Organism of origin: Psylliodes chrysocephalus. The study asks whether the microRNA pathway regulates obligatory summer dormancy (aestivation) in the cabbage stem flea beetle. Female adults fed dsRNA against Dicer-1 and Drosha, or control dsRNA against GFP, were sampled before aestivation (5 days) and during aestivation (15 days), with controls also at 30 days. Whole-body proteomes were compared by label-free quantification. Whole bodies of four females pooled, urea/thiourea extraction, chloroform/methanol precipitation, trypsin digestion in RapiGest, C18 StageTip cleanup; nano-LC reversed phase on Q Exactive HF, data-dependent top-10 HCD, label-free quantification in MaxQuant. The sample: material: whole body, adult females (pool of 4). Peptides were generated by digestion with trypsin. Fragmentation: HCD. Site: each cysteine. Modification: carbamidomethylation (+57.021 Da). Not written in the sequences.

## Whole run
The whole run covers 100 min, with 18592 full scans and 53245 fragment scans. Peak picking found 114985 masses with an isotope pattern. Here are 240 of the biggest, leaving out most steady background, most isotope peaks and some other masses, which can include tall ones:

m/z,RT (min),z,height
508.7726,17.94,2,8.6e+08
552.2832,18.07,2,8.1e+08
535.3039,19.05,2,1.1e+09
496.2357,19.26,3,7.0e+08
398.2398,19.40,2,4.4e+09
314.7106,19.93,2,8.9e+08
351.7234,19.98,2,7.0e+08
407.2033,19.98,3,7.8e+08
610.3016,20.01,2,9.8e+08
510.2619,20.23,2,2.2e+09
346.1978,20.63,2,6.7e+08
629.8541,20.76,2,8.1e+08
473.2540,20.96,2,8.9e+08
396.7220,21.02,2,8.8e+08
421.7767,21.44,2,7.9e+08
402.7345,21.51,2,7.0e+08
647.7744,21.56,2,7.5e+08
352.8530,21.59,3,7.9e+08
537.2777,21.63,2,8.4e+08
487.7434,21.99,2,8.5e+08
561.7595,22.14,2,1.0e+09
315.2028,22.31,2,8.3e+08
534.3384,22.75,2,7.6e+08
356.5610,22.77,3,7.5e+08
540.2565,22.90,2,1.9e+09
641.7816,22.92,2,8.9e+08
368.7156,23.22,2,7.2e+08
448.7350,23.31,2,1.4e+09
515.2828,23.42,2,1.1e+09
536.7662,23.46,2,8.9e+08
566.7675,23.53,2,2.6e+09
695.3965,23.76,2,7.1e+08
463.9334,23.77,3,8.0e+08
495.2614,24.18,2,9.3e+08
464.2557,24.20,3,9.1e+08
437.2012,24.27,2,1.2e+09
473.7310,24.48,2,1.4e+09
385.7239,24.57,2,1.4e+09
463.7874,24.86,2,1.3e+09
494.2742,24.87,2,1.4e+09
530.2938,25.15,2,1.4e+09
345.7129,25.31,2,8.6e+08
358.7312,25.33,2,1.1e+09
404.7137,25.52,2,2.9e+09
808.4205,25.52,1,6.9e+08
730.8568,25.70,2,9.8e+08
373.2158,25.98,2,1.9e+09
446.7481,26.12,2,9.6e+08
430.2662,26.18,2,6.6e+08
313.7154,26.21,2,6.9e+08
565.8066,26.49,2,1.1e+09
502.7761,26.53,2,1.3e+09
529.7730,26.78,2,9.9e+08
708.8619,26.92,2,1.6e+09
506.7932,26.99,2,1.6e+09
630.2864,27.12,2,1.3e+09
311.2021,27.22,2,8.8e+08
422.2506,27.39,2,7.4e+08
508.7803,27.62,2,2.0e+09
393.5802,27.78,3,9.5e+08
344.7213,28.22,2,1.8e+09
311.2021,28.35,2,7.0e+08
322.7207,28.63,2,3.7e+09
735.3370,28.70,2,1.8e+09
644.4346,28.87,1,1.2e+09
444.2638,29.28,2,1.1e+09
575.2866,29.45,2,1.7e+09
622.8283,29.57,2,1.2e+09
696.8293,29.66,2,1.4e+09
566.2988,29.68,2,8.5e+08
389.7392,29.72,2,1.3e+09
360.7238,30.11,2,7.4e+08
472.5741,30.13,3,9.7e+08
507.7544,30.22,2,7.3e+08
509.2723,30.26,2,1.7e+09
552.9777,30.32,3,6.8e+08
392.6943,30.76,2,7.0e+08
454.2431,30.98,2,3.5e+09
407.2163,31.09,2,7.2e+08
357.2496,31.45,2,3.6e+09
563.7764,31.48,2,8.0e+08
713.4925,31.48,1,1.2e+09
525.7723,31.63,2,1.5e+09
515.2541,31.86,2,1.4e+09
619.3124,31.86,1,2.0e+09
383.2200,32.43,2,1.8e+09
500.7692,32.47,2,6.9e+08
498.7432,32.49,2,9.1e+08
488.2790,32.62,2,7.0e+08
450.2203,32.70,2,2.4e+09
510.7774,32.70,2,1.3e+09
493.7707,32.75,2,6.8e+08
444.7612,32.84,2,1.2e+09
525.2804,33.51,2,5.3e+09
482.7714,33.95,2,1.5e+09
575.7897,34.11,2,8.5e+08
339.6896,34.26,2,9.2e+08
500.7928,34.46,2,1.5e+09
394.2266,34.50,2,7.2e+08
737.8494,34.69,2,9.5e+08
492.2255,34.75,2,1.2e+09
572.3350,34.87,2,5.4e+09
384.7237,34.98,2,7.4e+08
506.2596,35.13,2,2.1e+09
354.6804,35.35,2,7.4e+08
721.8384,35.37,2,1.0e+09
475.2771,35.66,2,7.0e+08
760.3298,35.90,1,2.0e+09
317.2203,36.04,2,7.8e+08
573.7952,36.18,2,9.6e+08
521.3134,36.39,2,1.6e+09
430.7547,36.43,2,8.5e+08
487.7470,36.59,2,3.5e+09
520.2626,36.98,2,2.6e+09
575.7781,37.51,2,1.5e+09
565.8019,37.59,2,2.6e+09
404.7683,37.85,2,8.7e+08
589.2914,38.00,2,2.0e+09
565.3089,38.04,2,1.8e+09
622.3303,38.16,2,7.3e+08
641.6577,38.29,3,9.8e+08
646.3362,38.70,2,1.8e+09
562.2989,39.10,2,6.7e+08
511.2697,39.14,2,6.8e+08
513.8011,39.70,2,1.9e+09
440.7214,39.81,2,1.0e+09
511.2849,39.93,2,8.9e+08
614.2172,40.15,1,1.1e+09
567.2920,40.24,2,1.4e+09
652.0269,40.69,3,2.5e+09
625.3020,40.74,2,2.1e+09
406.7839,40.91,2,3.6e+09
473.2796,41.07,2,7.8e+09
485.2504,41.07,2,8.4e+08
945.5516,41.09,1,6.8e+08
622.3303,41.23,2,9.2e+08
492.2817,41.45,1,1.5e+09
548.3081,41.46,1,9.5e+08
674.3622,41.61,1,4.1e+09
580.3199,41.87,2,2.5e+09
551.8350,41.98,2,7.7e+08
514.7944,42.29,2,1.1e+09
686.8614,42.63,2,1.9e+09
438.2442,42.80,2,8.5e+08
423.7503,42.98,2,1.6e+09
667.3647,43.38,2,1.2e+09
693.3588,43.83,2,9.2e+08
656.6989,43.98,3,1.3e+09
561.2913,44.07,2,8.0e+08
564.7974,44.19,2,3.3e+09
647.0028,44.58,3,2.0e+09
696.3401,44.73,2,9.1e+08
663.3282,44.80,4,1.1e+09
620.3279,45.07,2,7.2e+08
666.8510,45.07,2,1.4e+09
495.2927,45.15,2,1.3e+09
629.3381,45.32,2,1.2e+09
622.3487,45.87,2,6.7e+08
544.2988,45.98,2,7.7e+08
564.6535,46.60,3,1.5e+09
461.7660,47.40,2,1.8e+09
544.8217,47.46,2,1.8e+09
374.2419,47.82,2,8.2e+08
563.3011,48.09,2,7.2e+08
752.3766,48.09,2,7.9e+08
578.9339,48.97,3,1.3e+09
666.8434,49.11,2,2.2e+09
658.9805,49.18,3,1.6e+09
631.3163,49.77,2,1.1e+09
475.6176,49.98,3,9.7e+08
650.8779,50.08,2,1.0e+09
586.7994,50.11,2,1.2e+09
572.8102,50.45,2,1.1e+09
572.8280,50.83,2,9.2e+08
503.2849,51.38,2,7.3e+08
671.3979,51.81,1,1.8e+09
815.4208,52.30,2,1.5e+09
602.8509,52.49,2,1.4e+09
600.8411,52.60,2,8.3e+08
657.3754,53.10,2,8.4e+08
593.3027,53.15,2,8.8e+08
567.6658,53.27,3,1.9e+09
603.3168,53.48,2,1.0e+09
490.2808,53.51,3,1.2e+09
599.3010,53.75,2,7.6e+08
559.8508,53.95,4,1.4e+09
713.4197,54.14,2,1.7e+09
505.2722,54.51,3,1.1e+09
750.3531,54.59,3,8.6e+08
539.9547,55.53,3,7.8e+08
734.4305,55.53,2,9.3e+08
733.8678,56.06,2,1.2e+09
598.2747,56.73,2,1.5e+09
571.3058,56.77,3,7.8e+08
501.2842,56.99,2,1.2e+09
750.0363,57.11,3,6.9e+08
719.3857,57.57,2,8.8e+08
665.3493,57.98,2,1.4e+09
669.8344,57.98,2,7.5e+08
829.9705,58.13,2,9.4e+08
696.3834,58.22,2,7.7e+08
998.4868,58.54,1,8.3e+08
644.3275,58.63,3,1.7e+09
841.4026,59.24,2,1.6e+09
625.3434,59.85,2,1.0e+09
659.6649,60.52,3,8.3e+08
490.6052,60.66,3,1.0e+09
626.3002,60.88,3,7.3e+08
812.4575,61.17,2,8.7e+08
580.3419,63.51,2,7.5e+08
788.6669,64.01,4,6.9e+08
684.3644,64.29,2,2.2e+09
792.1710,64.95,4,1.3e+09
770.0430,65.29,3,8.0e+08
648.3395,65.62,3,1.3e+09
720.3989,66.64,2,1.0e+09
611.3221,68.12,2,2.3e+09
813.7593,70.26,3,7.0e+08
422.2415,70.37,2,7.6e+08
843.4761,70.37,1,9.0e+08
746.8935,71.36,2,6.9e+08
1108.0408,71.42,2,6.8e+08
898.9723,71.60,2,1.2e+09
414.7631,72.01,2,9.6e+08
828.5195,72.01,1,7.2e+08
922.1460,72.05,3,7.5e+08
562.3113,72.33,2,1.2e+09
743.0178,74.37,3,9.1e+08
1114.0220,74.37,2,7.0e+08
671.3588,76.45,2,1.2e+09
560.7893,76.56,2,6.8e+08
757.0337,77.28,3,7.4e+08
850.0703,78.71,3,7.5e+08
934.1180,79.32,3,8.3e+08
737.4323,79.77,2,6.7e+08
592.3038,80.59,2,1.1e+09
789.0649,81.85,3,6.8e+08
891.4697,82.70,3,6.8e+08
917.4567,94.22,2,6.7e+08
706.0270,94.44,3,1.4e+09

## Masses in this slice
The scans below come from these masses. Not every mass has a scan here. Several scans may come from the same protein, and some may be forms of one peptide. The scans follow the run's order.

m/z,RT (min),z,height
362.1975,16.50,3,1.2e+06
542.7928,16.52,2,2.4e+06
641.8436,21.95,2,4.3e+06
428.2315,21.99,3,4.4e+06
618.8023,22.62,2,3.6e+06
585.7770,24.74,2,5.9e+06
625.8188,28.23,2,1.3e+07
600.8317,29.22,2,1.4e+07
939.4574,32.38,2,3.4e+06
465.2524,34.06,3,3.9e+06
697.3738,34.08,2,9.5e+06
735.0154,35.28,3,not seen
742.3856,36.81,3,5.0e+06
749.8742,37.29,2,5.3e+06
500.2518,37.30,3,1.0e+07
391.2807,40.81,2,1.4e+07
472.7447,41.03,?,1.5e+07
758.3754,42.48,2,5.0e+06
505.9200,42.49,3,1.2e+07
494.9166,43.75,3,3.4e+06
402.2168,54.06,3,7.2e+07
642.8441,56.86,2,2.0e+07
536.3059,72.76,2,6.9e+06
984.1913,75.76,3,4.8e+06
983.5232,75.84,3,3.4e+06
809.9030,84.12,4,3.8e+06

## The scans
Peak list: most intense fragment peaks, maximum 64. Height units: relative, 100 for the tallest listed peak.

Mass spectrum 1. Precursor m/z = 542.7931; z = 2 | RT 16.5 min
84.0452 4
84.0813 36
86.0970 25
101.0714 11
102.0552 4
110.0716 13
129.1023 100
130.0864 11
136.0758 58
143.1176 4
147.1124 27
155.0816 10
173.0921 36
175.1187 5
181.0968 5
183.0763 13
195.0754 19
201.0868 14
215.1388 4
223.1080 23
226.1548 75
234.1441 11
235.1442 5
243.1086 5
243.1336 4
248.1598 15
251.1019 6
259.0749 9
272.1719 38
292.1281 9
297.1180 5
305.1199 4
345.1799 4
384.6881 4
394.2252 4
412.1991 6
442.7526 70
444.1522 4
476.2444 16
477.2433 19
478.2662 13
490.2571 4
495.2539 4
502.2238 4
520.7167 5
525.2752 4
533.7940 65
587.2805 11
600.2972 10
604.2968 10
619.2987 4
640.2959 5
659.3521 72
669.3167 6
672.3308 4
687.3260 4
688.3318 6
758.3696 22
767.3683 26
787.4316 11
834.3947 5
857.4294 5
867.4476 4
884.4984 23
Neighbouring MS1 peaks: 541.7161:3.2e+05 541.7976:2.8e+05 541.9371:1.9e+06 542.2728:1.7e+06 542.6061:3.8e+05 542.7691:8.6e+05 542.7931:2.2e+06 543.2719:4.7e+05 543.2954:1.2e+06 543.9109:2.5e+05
Match: EAPKPWQTK (95%)
Source protein: Uncharacterized protein (PSYICH_LOCUS10658, A0A9P0GFW2)
What each peak is:
imm(E-H2O): 84.05
imm(K-NH3): 84.08
imm(Q): 101.07
a1: 102.06
y1-H2O: 129.10
y1-NH3: 130.09
y1: 147.11
a2: 173.09
b2-H2O: 183.08
b2: 201.09
y2: 248.16
y6 2+: 394.23
int(PWQ): 412.20
y7 2+: 442.75
y8 2+: 478.27
y5: 659.35
y7: 884.50
Likely co-fragmented peptide: KQDEVSAVYQNQSK, charge 3, m/z 541.94; its peaks: y2 234.14, y4 476.24, b5 600.30, b6 687.33, b7 758.37, y6 767.37, b8 857.43

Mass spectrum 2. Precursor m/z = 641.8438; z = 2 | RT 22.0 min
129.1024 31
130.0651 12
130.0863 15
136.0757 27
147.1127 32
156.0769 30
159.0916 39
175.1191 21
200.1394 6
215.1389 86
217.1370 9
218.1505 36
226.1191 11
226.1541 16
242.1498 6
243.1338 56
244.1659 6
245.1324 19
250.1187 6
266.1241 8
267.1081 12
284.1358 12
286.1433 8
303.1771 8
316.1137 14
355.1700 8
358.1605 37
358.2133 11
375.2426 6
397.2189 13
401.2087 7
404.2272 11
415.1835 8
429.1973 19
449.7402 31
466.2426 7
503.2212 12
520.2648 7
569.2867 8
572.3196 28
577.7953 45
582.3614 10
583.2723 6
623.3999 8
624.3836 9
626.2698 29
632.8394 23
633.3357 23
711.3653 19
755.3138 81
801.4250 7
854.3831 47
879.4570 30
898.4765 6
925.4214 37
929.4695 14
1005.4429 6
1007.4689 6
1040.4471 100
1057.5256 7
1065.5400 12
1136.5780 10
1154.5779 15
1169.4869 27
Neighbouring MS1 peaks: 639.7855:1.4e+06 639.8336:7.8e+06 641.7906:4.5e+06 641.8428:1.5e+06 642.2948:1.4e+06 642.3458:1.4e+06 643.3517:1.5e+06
Match: KPQEEVPAWAK (99%)
Source protein: Uncharacterized protein (PSYICH_LOCUS10658, A0A9P0GFW2)
What each peak is:
y1-H2O: 129.10
y1-NH3: 130.09
y1: 147.11
imm(W): 159.09
y2-H2O: 200.14
y2: 218.15
b2: 226.15
y3: 404.23
y9-H2O 2+: 520.26
y10-NH3 2+: 569.29
y5: 572.32
y10 2+: 577.80
int(PQEEV): 583.27
p-H2O 2+: 632.84
p-NH3 2+: 633.34
b6: 711.37
b8: 879.46
y8: 929.47
y9: 1057.53
b9: 1065.54
b10: 1136.58
y10: 1154.58
Likely co-fragmented peptide: IEDAVECYQR, charge 2, m/z 641.79; its peaks: y1 175.12, b2 243.13, y2 303.18, b3 358.16, b4 429.20, y3 466.24, y4 626.27, y5 755.31, y6 854.38, y7 925.42, y8 1040.45, y9 1169.49

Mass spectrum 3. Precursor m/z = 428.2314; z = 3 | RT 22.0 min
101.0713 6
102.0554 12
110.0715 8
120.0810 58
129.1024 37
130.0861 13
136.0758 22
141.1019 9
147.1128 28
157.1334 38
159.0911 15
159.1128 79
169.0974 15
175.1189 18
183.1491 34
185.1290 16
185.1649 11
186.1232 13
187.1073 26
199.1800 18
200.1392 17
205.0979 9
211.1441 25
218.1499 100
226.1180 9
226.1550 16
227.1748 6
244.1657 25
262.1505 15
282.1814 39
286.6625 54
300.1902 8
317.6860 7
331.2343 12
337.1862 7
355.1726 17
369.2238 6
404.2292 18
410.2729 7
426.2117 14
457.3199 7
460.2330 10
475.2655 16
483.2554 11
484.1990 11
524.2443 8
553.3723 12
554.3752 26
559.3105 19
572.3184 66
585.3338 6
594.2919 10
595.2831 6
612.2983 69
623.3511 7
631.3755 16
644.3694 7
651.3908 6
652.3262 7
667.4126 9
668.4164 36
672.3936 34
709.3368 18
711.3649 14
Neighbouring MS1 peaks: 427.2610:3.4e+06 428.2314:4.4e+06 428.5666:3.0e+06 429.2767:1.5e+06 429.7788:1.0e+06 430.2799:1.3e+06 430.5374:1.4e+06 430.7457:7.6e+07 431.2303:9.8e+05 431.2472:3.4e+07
Same neutral mass as scan 2, in a different charge state and at about the same time. The peaks in common include that scan's b2, b6, y1, y2, y3 and y5.
Match: KPQEEVPAWAK (99%)
Source protein: Uncharacterized protein (PSYICH_LOCUS10658, A0A9P0GFW2)
What each peak is:
imm(Q): 101.07
imm(E): 102.06
y1-H2O: 129.10
y1-NH3: 130.09
y1: 147.11
imm(W): 159.09
b3-NH3 2+: 169.10
y2-H2O: 200.14
y2: 218.15
b2: 226.16
y5 2+: 286.66
b3-NH3: 337.19
y3: 404.23
int(PAWA): 426.21
y4: 475.27
b4: 483.26
y5: 572.32
b5-H2O: 594.29
b5: 612.30
b6: 711.36

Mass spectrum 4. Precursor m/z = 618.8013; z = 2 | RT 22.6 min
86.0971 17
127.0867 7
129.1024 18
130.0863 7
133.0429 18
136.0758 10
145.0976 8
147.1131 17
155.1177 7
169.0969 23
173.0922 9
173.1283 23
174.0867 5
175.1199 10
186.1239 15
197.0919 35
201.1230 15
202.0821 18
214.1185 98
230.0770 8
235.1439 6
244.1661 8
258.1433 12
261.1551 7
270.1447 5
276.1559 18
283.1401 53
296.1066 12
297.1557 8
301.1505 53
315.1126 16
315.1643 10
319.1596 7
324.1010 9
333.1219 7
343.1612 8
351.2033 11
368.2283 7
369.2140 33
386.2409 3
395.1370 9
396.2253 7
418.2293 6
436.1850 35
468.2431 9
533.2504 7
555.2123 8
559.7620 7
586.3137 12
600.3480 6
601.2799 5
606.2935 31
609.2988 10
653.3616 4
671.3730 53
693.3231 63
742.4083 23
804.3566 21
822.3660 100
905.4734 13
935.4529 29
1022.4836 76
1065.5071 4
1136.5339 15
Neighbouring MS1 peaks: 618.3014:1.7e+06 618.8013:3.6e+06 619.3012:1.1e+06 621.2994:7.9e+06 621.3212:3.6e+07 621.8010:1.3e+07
Match: VNSIESGLCEK selected as M+1 (99%)
Source protein: Citramalyl-CoA lyase, mitochondrial (PSYICH_LOCUS10455, A0A9P0D300)
What each peak is:
imm(L/I): 86.10
y1-H2O: 129.10
y1-NH3: 130.09
imm(C(cam)): 133.04
y1: 147.11
int(SI-CO): 173.13
int(NS-CO): 174.09
a2: 186.12
b2-NH3: 197.09
int(SI): 201.12
int(NS): 202.08
b2: 214.12
y2-H2O: 258.14
y2: 276.16
b3-H2O: 283.14
int(NSI-H2O): 297.16
b3: 301.15
int(NSI): 315.16
b4-H2O: 396.23
y3: 436.19
y10-H2O 2+: 559.76
y5: 606.29
p-H2O 2+: 609.30
y6: 693.32
y7-H2O: 804.36
y7: 822.37
y8: 935.45
y9: 1022.48
y10: 1136.53

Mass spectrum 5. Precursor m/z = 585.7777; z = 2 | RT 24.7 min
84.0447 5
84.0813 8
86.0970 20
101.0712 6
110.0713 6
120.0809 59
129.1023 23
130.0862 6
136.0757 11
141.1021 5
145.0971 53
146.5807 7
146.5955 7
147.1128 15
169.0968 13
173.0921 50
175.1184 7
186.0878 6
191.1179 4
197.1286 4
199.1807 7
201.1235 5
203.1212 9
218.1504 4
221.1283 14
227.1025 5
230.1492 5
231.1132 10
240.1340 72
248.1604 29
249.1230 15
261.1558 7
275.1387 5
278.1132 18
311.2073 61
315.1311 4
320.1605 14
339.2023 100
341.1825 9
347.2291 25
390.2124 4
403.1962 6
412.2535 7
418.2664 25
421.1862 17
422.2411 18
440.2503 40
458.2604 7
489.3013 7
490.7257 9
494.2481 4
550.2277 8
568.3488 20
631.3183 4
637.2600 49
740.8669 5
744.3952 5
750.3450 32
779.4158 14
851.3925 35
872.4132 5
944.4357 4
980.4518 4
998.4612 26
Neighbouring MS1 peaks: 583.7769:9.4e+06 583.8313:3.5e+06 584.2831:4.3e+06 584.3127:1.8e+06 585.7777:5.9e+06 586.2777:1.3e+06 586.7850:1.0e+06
Match: TAFTLSECNK (99%)
Source protein: Citramalyl-CoA lyase, mitochondrial (PSYICH_LOCUS10455, A0A9P0D300)
What each peak is:
imm(E-H2O): 84.04
imm(K-NH3): 84.08
imm(L/I): 86.10
imm(F): 120.08
y1-H2O: 129.10
y1-NH3: 130.09
a2: 145.10
y1: 147.11
b2: 173.09
y2: 261.16
b3: 320.16
b4-H2O: 403.20
y3: 421.19
y8-H2O 2+: 490.73
y4: 550.23
y5: 637.26
y6: 750.35
y7: 851.39
y8-H2O: 980.45
y8: 998.46

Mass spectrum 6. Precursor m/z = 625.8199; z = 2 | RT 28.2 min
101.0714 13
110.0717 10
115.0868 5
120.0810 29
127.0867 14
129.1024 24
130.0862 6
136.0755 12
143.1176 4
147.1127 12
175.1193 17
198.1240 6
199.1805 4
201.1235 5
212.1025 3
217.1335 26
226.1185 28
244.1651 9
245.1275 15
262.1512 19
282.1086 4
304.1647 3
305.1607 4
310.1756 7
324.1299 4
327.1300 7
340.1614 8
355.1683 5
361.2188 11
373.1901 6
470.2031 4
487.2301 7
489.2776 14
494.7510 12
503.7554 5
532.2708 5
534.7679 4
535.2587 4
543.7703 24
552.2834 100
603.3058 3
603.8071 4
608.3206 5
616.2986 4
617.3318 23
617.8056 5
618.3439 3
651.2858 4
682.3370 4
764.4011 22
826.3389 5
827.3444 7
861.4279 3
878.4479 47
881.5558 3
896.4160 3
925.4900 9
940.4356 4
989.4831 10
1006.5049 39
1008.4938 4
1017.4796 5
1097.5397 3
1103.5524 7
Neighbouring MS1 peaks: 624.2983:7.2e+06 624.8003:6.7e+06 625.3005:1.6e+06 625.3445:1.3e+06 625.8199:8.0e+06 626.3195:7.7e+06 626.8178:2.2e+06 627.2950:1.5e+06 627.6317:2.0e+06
Match: FPQNFQQVSR (99%)
Source protein: Uncharacterized protein (PSYICH_LOCUS10658, A0A9P0GFW2)
What each peak is:
imm(Q): 101.07
imm(F): 120.08
y1: 175.12
int(PQ-CO): 198.12
a2: 217.13
int(PQ): 226.12
b2: 245.13
y2: 262.15
int(PQN): 340.16
y3: 361.22
b3: 373.19
b4-NH3: 470.20
b4: 487.23
y4: 489.28
y8-H2O 2+: 494.75
y8 2+: 503.76
y9-NH3 2+: 543.77
y9 2+: 552.28
y5: 617.33
y6: 764.40
y7-NH3: 861.43
y7: 878.45
b8: 989.48
y8: 1006.50
y9: 1103.55

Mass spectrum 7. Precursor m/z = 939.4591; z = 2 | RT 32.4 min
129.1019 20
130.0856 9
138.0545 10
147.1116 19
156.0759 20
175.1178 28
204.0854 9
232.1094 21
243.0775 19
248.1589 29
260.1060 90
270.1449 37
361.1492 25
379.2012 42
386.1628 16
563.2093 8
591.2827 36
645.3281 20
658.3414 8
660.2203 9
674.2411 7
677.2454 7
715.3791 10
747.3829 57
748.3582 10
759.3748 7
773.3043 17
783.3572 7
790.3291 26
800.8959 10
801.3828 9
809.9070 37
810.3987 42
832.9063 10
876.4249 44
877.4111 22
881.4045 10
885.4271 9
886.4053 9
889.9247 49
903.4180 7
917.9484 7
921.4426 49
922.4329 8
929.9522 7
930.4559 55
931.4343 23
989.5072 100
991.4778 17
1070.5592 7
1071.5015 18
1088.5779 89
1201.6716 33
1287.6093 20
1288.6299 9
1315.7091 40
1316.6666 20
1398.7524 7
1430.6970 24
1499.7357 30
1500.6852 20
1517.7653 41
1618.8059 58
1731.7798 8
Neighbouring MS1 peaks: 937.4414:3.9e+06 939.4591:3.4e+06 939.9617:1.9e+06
Match: VCTSDNLVLERPDMTK (99%)
Source protein: Uncharacterized protein (PSYICH_LOCUS10658, A0A9P0GFW2)
What each peak is:
y1-H2O: 129.10
y1-NH3: 130.09
y1: 147.11
a2: 232.11
y2: 248.16
b2: 260.11
b3: 361.15
y3: 379.20
b5: 563.21
y5: 591.28
b6-NH3: 660.22
b6: 677.25
y6: 747.38
y13 2+: 759.37
b7-NH3: 773.30
b7: 790.33
y14-H2O 2+: 800.90
y14-NH3 2+: 801.38
y14 2+: 809.91
y7: 876.42
y15-NH3 2+: 881.40
y15 2+: 889.92
p-H2O 2+: 930.46
y8: 989.51
y9-H2O: 1070.56
y9: 1088.58
y10: 1201.67
y11: 1315.71
b13: 1499.74
y13: 1517.77
y14: 1618.81
b15: 1731.78

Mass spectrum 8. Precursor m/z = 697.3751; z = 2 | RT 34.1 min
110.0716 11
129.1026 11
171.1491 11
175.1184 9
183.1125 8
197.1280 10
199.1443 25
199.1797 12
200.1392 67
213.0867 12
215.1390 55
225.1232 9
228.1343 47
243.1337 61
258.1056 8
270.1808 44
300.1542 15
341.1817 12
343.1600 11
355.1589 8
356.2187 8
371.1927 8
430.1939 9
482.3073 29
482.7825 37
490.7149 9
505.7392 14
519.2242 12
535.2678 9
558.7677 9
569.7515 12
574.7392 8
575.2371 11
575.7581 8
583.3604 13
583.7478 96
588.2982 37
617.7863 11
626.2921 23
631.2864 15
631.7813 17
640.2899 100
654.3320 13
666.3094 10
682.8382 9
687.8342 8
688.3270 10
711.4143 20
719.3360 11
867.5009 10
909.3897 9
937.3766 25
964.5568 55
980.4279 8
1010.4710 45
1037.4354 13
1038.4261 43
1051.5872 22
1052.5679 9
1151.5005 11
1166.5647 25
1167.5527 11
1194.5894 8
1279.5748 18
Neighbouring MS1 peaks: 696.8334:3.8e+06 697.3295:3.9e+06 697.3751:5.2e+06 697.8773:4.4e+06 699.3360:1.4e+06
Match: NLDSPGVQTPPLR (99%)
Source protein: Uncharacterized protein (PSYICH_LOCUS10658, A0A9P0GFW2)
What each peak is:
y1: 175.12
a2: 200.14
b2: 228.13
int(SPGV): 341.18
b3: 343.16
b4: 430.19
y4: 482.31
y9 2+: 482.78
y5: 583.36
b7-NH3: 666.31
y6: 711.41
y8: 867.50
y9: 964.56
y10: 1051.59

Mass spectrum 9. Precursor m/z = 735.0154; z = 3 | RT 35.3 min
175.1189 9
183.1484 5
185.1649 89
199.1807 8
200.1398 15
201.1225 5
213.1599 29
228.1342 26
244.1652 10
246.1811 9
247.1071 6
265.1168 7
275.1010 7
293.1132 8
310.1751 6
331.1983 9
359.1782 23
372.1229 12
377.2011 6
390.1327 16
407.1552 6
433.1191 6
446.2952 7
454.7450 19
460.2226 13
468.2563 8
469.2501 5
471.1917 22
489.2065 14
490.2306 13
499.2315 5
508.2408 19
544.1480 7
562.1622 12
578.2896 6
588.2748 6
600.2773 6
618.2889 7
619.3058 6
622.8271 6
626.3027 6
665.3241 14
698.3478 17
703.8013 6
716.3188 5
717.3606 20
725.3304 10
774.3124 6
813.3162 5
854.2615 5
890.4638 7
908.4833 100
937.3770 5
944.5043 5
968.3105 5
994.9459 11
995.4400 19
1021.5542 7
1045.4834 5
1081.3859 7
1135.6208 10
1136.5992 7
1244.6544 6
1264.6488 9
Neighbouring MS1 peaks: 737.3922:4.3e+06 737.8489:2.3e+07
Match: IVSDDDEYENIPITEHSPK selected as M+2 (99%)
Source protein: Uncharacterized protein (PSYICH_LOCUS10658, A0A9P0GFW2)
What each peak is:
a2: 185.16
int(NI-CO): 200.14
b2: 213.16
int(NI): 228.13
y2: 244.17
int(EY-CO): 265.12
int(EY-H2O): 275.10
int(EY): 293.11
y3: 331.20
int(YEN): 407.16
int(SDDD): 433.12
y8 2+: 454.75
y4: 468.26
int(PITEH): 578.29
int(PITEHS): 665.32
y6: 698.35
b7: 774.31
y8-H2O: 890.46
y8: 908.48
b8: 937.38
y17 2+: 994.95
y17 2+ M+1: 995.44
y9: 1021.55
y10: 1135.62
y11: 1264.65

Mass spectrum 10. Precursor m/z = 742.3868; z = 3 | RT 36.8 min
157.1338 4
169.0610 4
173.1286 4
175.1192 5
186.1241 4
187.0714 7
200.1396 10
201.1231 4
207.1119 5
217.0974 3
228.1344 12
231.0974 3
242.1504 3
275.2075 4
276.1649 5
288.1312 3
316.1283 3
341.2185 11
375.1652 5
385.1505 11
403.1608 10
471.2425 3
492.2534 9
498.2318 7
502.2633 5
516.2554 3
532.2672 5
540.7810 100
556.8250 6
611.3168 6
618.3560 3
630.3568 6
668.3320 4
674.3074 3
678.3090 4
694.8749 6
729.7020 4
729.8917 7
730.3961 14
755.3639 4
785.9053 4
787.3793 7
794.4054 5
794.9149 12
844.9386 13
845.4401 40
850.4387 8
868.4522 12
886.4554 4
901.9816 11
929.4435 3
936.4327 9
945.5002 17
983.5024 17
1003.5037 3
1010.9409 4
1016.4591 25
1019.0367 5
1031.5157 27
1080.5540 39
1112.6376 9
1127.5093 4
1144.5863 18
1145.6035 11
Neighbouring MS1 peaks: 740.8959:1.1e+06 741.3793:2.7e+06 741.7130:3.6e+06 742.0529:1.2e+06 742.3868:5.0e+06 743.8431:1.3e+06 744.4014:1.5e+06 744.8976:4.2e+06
Match: TSTAHLGSLYIPPVNQQNQR selected as M+1 (99%)
Source protein: Uncharacterized protein (PSYICH_LOCUS10658, A0A9P0GFW2)
What each peak is:
int(SL-CO): 173.13
y1: 175.12
int(SL): 201.12
y8 2+: 492.25
b5: 498.23
b10 2+: 516.26
y9-NH3 2+: 532.27
y9 2+: 540.78
b6: 611.32
b7: 668.33
b8: 755.36
y6: 787.38
b9-H2O: 850.44
b9: 868.45
y7: 886.46
y8: 983.50
b10: 1031.52
y9: 1080.55
b11: 1144.59

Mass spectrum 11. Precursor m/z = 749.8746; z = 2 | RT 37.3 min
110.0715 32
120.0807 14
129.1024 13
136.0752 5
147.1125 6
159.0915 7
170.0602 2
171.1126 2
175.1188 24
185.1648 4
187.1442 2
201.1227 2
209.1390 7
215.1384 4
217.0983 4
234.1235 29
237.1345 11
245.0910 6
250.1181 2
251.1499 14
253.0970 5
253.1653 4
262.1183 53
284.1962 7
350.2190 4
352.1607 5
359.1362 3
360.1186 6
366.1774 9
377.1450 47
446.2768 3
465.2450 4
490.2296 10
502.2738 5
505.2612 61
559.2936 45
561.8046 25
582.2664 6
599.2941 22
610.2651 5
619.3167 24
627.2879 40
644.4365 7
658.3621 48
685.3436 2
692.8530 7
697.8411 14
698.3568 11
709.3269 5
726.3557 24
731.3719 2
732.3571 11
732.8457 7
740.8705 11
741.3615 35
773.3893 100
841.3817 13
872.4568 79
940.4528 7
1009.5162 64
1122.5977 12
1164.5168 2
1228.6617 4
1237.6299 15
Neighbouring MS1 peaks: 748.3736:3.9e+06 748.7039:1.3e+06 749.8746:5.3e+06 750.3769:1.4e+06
Match: NFDLHVDVGGGNVR (99%)
Source protein: Uncharacterized protein (PSYICH_LOCUS10537, A0A9P0GHN6)
What each peak is:
imm(H): 110.07
imm(F): 120.08
y1: 175.12
int(HV-CO): 209.14
a2: 234.12
int(HV): 237.13
b2-NH3: 245.09
int(LH): 251.15
b2: 262.12
int(LHV): 350.22
int(HVD): 352.16
b3-H2O: 359.14
b3-NH3: 360.12
int(DLH): 366.18
b3: 377.15
int(DLHV): 465.25
b4: 490.23
y5: 502.27
y10 2+: 505.26
y6: 559.29
y11 2+: 561.80
a5: 599.29
b5-NH3: 610.27
y12 2+: 619.32
b5: 627.29
y7: 658.36
y13 2+: 692.85
a6: 698.36
b6-NH3: 709.33
b6: 726.36
p-H2O 2+: 740.87
p-NH3 2+: 741.36
y8: 773.39
b7: 841.38
y9: 872.46
b8: 940.45
y10: 1009.52
y11: 1122.60
y12: 1237.63

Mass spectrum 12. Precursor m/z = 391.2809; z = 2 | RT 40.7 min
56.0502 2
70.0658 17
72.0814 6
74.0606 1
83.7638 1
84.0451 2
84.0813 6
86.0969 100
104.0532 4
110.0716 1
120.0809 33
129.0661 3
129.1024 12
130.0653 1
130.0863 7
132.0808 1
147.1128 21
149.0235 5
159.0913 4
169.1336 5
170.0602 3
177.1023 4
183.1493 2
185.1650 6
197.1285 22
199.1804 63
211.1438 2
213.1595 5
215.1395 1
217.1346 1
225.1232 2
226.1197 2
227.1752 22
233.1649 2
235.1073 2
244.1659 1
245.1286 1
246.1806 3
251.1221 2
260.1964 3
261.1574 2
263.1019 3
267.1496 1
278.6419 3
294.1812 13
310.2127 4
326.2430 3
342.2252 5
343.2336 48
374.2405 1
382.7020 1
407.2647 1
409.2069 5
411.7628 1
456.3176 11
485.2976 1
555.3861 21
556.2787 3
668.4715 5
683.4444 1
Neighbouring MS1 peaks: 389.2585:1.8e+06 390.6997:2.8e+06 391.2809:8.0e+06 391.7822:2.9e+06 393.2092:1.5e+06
Match: LLVLPVK (99%)
Source protein: Uncharacterized protein (PSYICH_LOCUS10537, A0A9P0GHN6)
What each peak is:
imm(P): 70.07
imm(V): 72.08
imm(K-NH3): 84.08
imm(L/I): 86.10
y1-H2O: 129.10
y1-NH3: 130.09
y1: 147.11
int(PV-CO): 169.13
int(LP-CO): 183.15
int(LV-CO): 185.17
int(PV): 197.13
a2: 199.18
int(LP): 211.14
int(LV): 213.16
b2: 227.18
y2: 246.18
int(VLP): 310.21
b3: 326.24
y3: 343.23
y4: 456.32
y5: 555.39
y6: 668.47

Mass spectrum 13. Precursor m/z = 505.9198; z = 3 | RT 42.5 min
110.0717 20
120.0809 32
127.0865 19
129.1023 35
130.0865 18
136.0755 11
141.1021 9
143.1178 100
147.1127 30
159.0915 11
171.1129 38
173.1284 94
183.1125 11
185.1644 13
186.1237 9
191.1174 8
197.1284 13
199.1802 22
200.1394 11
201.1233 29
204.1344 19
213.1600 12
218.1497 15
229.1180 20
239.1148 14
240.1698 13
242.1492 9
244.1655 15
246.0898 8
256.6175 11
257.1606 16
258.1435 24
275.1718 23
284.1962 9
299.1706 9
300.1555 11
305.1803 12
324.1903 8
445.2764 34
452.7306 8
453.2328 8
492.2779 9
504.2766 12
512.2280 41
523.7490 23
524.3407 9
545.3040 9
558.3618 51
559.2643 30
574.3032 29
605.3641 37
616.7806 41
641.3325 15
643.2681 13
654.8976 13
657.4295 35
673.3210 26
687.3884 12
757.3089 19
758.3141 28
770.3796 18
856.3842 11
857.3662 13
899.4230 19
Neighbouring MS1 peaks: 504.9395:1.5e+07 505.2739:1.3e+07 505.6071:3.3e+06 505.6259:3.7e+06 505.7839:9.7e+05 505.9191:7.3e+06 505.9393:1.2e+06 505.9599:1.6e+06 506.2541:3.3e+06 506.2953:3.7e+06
Match: GLLDAFEEHQATGK (99%)
Source protein: Citramalyl-CoA lyase, mitochondrial (PSYICH_LOCUS10455, A0A9P0D300)
What each peak is:
imm(H): 110.07
imm(F): 120.08
y1-H2O: 129.10
y1-NH3: 130.09
a2: 143.12
y1: 147.11
b2: 171.11
y2-H2O: 186.12
y2: 204.13
b3: 284.20
int(LDA): 300.16
y3: 305.18
y5: 504.28
y9 2+: 523.75
y10 2+: 559.26
y11 2+: 616.78
y6: 641.33
y12 2+: 673.32
y7: 770.38
y8: 899.42
Likely co-fragmented peptide: HTLCMNVVLGIQK, charge 3, m/z 504.94; its peaks: b2 239.11, y2 275.17, y4 445.28, b4 512.23, y5 558.36, b5 643.27, y6 657.43, b6 757.31, b7 856.38

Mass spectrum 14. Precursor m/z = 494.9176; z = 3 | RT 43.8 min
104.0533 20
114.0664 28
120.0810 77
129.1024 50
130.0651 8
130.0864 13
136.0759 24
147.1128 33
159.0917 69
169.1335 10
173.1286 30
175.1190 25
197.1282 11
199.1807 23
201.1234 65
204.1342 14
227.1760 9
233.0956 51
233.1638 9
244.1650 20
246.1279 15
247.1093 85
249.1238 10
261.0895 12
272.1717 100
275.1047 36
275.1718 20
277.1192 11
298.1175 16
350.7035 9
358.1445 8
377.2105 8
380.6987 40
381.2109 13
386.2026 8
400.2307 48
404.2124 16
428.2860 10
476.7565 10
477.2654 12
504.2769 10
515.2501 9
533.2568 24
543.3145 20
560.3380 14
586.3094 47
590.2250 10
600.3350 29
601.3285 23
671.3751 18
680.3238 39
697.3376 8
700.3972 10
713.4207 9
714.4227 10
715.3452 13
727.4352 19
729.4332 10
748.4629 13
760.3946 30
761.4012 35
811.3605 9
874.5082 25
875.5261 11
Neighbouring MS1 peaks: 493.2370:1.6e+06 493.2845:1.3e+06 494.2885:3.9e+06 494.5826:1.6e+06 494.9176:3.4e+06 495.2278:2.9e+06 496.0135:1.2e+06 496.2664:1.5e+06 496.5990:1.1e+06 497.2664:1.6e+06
Match: KSLVDQMFEEAGK selected as M+1 (99%)
Source protein: Uncharacterized protein (PSYICH_LOCUS10658, A0A9P0GFW2)
What each peak is:
imm(M): 104.05
imm(F): 120.08
y1-H2O: 129.10
y1-NH3: 130.09
y1: 147.11
y2: 204.13
y3: 275.17
y4-H2O: 386.20
y4: 404.21
b4: 428.29
y5-H2O: 515.25
y5: 533.26
b5: 543.31
b6: 671.38
y6: 680.32
y7: 811.36

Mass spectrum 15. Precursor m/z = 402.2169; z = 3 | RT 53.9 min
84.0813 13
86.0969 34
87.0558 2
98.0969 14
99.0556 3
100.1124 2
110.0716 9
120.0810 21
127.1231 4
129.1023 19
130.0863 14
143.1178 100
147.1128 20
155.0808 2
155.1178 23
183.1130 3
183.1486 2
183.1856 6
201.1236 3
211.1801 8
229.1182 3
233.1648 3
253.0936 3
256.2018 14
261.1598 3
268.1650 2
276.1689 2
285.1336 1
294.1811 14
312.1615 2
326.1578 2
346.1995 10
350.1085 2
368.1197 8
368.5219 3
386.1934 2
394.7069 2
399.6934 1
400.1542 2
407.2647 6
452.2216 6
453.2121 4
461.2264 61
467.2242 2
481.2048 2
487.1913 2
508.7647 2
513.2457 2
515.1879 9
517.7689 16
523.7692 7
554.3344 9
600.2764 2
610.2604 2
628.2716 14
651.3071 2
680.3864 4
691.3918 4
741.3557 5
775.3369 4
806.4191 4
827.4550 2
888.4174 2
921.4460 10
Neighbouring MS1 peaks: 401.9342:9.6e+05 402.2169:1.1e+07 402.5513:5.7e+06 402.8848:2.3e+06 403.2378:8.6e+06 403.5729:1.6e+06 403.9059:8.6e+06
Match: not identified

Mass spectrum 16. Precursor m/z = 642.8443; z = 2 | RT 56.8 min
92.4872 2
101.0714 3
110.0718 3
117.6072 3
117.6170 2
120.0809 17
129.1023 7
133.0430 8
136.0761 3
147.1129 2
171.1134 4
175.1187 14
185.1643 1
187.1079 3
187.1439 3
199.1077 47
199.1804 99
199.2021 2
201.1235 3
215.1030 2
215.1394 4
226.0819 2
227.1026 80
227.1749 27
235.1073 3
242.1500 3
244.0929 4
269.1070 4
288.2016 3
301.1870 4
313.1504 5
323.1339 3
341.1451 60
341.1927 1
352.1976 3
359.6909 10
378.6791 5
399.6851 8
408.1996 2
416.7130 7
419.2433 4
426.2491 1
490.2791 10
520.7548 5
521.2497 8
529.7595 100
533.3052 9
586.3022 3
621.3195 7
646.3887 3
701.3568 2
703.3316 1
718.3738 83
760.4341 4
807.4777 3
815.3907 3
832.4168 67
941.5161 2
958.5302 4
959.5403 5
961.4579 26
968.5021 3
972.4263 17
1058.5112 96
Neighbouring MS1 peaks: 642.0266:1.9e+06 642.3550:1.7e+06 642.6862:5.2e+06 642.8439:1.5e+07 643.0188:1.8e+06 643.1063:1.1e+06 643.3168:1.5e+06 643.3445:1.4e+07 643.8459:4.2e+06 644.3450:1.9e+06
Match: IIPENPMAMLR (99%)
Source protein: Uncharacterized protein (PSYICH_LOCUS10658, A0A9P0GFW2)
What each peak is:
y1: 175.12
int(PE-CO): 199.11
a2: 199.18
int(EN-H2O): 226.08
int(PE): 227.10
b2: 227.17
int(EN): 244.09
y2: 288.20
int(PEN-H2O): 323.13
int(PEN): 341.15
y6 2+: 359.69
y7-NH3 2+: 408.20
y7 2+: 416.71
y3: 419.24
y4: 490.28
y9-H2O 2+: 520.75
y9-NH3 2+: 521.25
y9 2+: 529.76
y10 2+: 586.30
y5: 621.32
y6: 718.37
y7-NH3: 815.39
y7: 832.42
y8: 961.46
y9: 1058.51

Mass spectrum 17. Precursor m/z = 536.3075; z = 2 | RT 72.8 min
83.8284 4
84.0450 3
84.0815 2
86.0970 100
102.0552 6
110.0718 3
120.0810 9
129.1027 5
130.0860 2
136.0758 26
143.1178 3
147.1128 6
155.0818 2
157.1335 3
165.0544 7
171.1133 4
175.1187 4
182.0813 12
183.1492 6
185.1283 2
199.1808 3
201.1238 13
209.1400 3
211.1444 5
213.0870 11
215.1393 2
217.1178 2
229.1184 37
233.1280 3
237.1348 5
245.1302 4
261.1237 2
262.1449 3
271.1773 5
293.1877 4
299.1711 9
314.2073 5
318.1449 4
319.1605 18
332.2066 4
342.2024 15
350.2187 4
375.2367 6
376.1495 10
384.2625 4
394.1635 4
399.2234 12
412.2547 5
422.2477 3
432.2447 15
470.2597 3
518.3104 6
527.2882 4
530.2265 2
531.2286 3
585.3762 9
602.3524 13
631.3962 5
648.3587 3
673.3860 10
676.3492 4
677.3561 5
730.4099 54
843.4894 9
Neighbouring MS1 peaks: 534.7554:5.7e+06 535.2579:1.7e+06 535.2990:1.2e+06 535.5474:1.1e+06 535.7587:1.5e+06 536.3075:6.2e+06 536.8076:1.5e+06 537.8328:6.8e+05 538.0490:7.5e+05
Match: LDLGAGGELVK (99%)
Source protein: Protein strawberry notch (PSYICH_LOCUS11909, A0A9P0D5Y8)
What each peak is:
imm(E-H2O): 84.05
imm(K-NH3): 84.08
imm(L/I): 86.10
imm(E): 102.06
y1-H2O: 129.10
y1-NH3: 130.09
int(LG-CO): 143.12
y1: 147.11
int(LG): 171.11
a2: 201.12
b2: 229.12
int(LGAG): 299.17
a3: 314.21
b3: 342.20
b4: 399.22
y9 2+: 422.25
b5: 470.26
b6: 527.29
y6: 602.35
y7: 673.39
y8: 730.41
y9: 843.49

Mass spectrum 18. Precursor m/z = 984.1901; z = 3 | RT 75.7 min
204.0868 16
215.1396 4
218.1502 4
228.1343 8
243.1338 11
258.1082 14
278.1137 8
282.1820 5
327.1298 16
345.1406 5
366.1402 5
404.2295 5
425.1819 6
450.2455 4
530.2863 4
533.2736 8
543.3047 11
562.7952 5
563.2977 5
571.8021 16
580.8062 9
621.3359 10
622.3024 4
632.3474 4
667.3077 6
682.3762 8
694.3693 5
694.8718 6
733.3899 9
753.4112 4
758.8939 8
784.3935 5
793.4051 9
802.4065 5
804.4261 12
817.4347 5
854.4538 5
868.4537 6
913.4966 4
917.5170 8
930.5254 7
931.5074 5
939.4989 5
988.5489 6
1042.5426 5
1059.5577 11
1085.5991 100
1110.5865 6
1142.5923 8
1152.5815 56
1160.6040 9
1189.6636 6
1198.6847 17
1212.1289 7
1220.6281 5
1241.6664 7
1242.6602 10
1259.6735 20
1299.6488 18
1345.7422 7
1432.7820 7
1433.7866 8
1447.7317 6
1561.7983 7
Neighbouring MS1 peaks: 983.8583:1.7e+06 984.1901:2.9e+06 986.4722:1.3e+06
Match: QVIHPNQIETVQESFLPALATVEWAK selected as M+2 (99%)
Source protein: Citramalyl-CoA lyase, mitochondrial (PSYICH_LOCUS10455, A0A9P0D300)
What each peak is:
int(IE-CO): 215.14
y2: 218.15
b2: 228.13
int(IE): 243.13
int(QE): 258.11
int(LPA): 282.18
int(QES-H2O): 327.13
int(QES): 345.14
y3: 404.23
b9 2+: 530.29
y4: 533.27
y10 2+: 543.30
b10-H2O 2+: 571.80
b10 2+: 580.81
b11-H2O 2+: 621.34
y5: 632.35
b12 2+: 694.37
b12 2+ M+1: 694.87
y6: 733.39
b13 2+: 758.89
b14-H2O 2+: 793.41
b14 2+: 802.41
y7: 804.43
b7: 817.43
b8-NH3: 913.50
y8: 917.52
b8: 930.53
y9: 988.55
b9-NH3: 1042.54
b9: 1059.56
y10: 1085.60
b10-H2O: 1142.59
b10: 1160.60
y11: 1198.68
b11-H2O: 1241.67
b11-NH3: 1242.66
b11: 1259.67
y12: 1345.74
y13: 1432.78
y13 M+1: 1433.79

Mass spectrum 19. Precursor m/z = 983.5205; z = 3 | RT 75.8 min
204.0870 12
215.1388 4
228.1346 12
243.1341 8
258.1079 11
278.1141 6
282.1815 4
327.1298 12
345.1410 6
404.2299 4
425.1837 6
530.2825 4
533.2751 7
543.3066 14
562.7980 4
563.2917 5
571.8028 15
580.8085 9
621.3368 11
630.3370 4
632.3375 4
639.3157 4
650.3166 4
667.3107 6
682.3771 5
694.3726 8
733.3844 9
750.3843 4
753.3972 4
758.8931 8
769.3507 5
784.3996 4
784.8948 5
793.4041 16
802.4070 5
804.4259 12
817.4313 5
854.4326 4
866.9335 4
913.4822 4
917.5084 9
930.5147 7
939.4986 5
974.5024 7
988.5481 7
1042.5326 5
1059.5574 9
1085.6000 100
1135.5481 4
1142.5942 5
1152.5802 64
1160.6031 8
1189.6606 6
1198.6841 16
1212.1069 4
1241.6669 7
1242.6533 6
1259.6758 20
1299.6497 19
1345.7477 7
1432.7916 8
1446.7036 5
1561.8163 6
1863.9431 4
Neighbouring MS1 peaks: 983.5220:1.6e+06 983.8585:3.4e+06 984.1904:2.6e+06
Match: QVIHPNQIETVQESFLPALATVEWAK (99%)
Source protein: Citramalyl-CoA lyase, mitochondrial (PSYICH_LOCUS10455, A0A9P0D300)
What each peak is:
int(IE-CO): 215.14
b2: 228.13
int(IE): 243.13
int(QE): 258.11
int(LPA): 282.18
int(QES-H2O): 327.13
int(QES): 345.14
y3: 404.23
b9 2+: 530.28
y4: 533.28
y10 2+: 543.31
b10-H2O 2+: 571.80
b10 2+: 580.81
b11-H2O 2+: 621.34
b11 2+: 630.34
y5: 632.34
b12 2+: 694.37
y6: 733.38
b13-NH3 2+: 750.38
b13 2+: 758.89
b14-H2O 2+: 793.40
b14 2+: 802.41
y7: 804.43
b7: 817.43
b15-H2O 2+: 866.93
b8-NH3: 913.48
y8: 917.51
b8: 930.51
y9: 988.55
b9-NH3: 1042.53
b9: 1059.56
y10: 1085.60
b10-H2O: 1142.59
b10: 1160.60
y11: 1198.68
b11-H2O: 1241.67
b11-NH3: 1242.65
b11: 1259.68
y12: 1345.75
y13: 1432.79
y14: 1561.82
b16: 1863.94

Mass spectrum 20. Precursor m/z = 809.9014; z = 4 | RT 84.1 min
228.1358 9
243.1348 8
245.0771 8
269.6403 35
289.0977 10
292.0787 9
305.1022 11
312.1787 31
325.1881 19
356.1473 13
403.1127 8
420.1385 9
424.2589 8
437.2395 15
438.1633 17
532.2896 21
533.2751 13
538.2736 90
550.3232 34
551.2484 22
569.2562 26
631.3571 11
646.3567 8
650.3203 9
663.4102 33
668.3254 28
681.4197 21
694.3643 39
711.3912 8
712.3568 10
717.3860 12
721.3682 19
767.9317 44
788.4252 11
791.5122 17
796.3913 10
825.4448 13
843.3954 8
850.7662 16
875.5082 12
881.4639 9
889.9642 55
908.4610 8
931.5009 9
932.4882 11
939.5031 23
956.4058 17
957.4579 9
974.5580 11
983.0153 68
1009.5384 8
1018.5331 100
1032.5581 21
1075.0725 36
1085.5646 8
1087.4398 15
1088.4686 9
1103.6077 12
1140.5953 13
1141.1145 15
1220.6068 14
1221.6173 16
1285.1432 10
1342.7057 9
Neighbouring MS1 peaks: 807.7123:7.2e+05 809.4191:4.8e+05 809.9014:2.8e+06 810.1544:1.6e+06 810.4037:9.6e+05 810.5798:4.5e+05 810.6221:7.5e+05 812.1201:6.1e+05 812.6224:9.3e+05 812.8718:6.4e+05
Match: EDPNLVQCMIASVEDIRPFLVDGVPEHR selected as M+1 (98%)
Source protein: Uncharacterized protein (PSYICH_LOCUS10537, A0A9P0GHN6)
What each peak is:
int(NL): 228.14
b2: 245.08
y4 2+: 269.64
int(QC): 289.10
int(CM): 292.08
y2: 312.18
int(PNL): 325.19
int(QCM): 420.14
int(PNLV): 424.26
b4-H2O: 438.16
y4: 538.27
b5-H2O: 551.25
b5: 569.26
b6-H2O: 650.32
b6: 668.33
y6: 694.36
y12 2+: 711.39
y13 2+: 767.93
b7: 796.39
y14 2+: 825.44
y15 2+: 889.96
y8: 908.46
y16 2+: 939.50
y17 2+: 983.02
y18 2+: 1018.53
y19 2+: 1075.07
y20 2+: 1140.60
y21 2+: 1220.61

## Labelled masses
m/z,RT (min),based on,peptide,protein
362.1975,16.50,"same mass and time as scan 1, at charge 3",EAPKPWQTK,Uncharacterized protein (A0A9P0GFW2)
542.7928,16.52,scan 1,EAPKPWQTK,Uncharacterized protein (A0A9P0GFW2)
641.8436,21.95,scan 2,KPQEEVPAWAK,Uncharacterized protein (A0A9P0GFW2)
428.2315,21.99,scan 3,KPQEEVPAWAK,Uncharacterized protein (A0A9P0GFW2)
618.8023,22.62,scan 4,VNSIESGLCEK selected as M+1,"Citramalyl-CoA lyase, mitochondrial (A0A9P0D300)"
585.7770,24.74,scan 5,TAFTLSECNK,"Citramalyl-CoA lyase, mitochondrial (A0A9P0D300)"
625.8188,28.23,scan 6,FPQNFQQVSR,Uncharacterized protein (A0A9P0GFW2)
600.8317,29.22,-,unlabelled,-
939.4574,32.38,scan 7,VCTSDNLVLERPDMTK,Uncharacterized protein (A0A9P0GFW2)
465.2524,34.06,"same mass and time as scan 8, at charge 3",NLDSPGVQTPPLR,Uncharacterized protein (A0A9P0GFW2)
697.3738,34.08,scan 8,NLDSPGVQTPPLR,Uncharacterized protein (A0A9P0GFW2)
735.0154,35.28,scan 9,IVSDDDEYENIPITEHSPK selected as M+2,Uncharacterized protein (A0A9P0GFW2)
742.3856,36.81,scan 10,TSTAHLGSLYIPPVNQQNQR selected as M+1,Uncharacterized protein (A0A9P0GFW2)
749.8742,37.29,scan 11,NFDLHVDVGGGNVR,Uncharacterized protein (A0A9P0GHN6)
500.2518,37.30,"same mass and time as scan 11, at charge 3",NFDLHVDVGGGNVR,Uncharacterized protein (A0A9P0GHN6)
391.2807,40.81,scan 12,LLVLPVK,Uncharacterized protein (A0A9P0GHN6)
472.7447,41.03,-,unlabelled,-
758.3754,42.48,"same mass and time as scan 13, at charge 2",GLLDAFEEHQATGK,"Citramalyl-CoA lyase, mitochondrial (A0A9P0D300)"
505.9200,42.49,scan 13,GLLDAFEEHQATGK,"Citramalyl-CoA lyase, mitochondrial (A0A9P0D300)"
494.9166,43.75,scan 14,KSLVDQMFEEAGK selected as M+1,Uncharacterized protein (A0A9P0GFW2)
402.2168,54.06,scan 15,unlabelled,-
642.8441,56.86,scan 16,IIPENPMAMLR,Uncharacterized protein (A0A9P0GFW2)
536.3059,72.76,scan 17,LDLGAGGELVK,Protein strawberry notch (A0A9P0D5Y8)
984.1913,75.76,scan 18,QVIHPNQIETVQESFLPALATVEWAK selected as M+2,"Citramalyl-CoA lyase, mitochondrial (A0A9P0D300)"
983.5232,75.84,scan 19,QVIHPNQIETVQESFLPALATVEWAK,"Citramalyl-CoA lyase, mitochondrial (A0A9P0D300)"
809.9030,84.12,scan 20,EDPNLVQCMIASVEDIRPFLVDGVPEHR selected as M+1,Uncharacterized protein (A0A9P0GHN6)

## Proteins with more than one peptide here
- Scans 1, 2, 3, 6, 7, 8, 9, 10, 14 and 16: 9 peptides of Uncharacterized protein (PSYICH_LOCUS10658, A0A9P0GFW2). These scans cover residues 124-150, 159-171, 285-304, 316-348 and 512-540 of its 1631 residues.
- Scans 4, 5, 13, 18 and 19: 4 peptides of Citramalyl-CoA lyase, mitochondrial (PSYICH_LOCUS10455, A0A9P0D300). These scans cover residues 97-107, 171-180 and 256-295 of its 328 residues.
- Scans 11, 12 and 20: 3 peptides of Uncharacterized protein (PSYICH_LOCUS10537, A0A9P0GHN6). These scans cover residues 37-64, 134-140 and 175-188 of its 248 residues.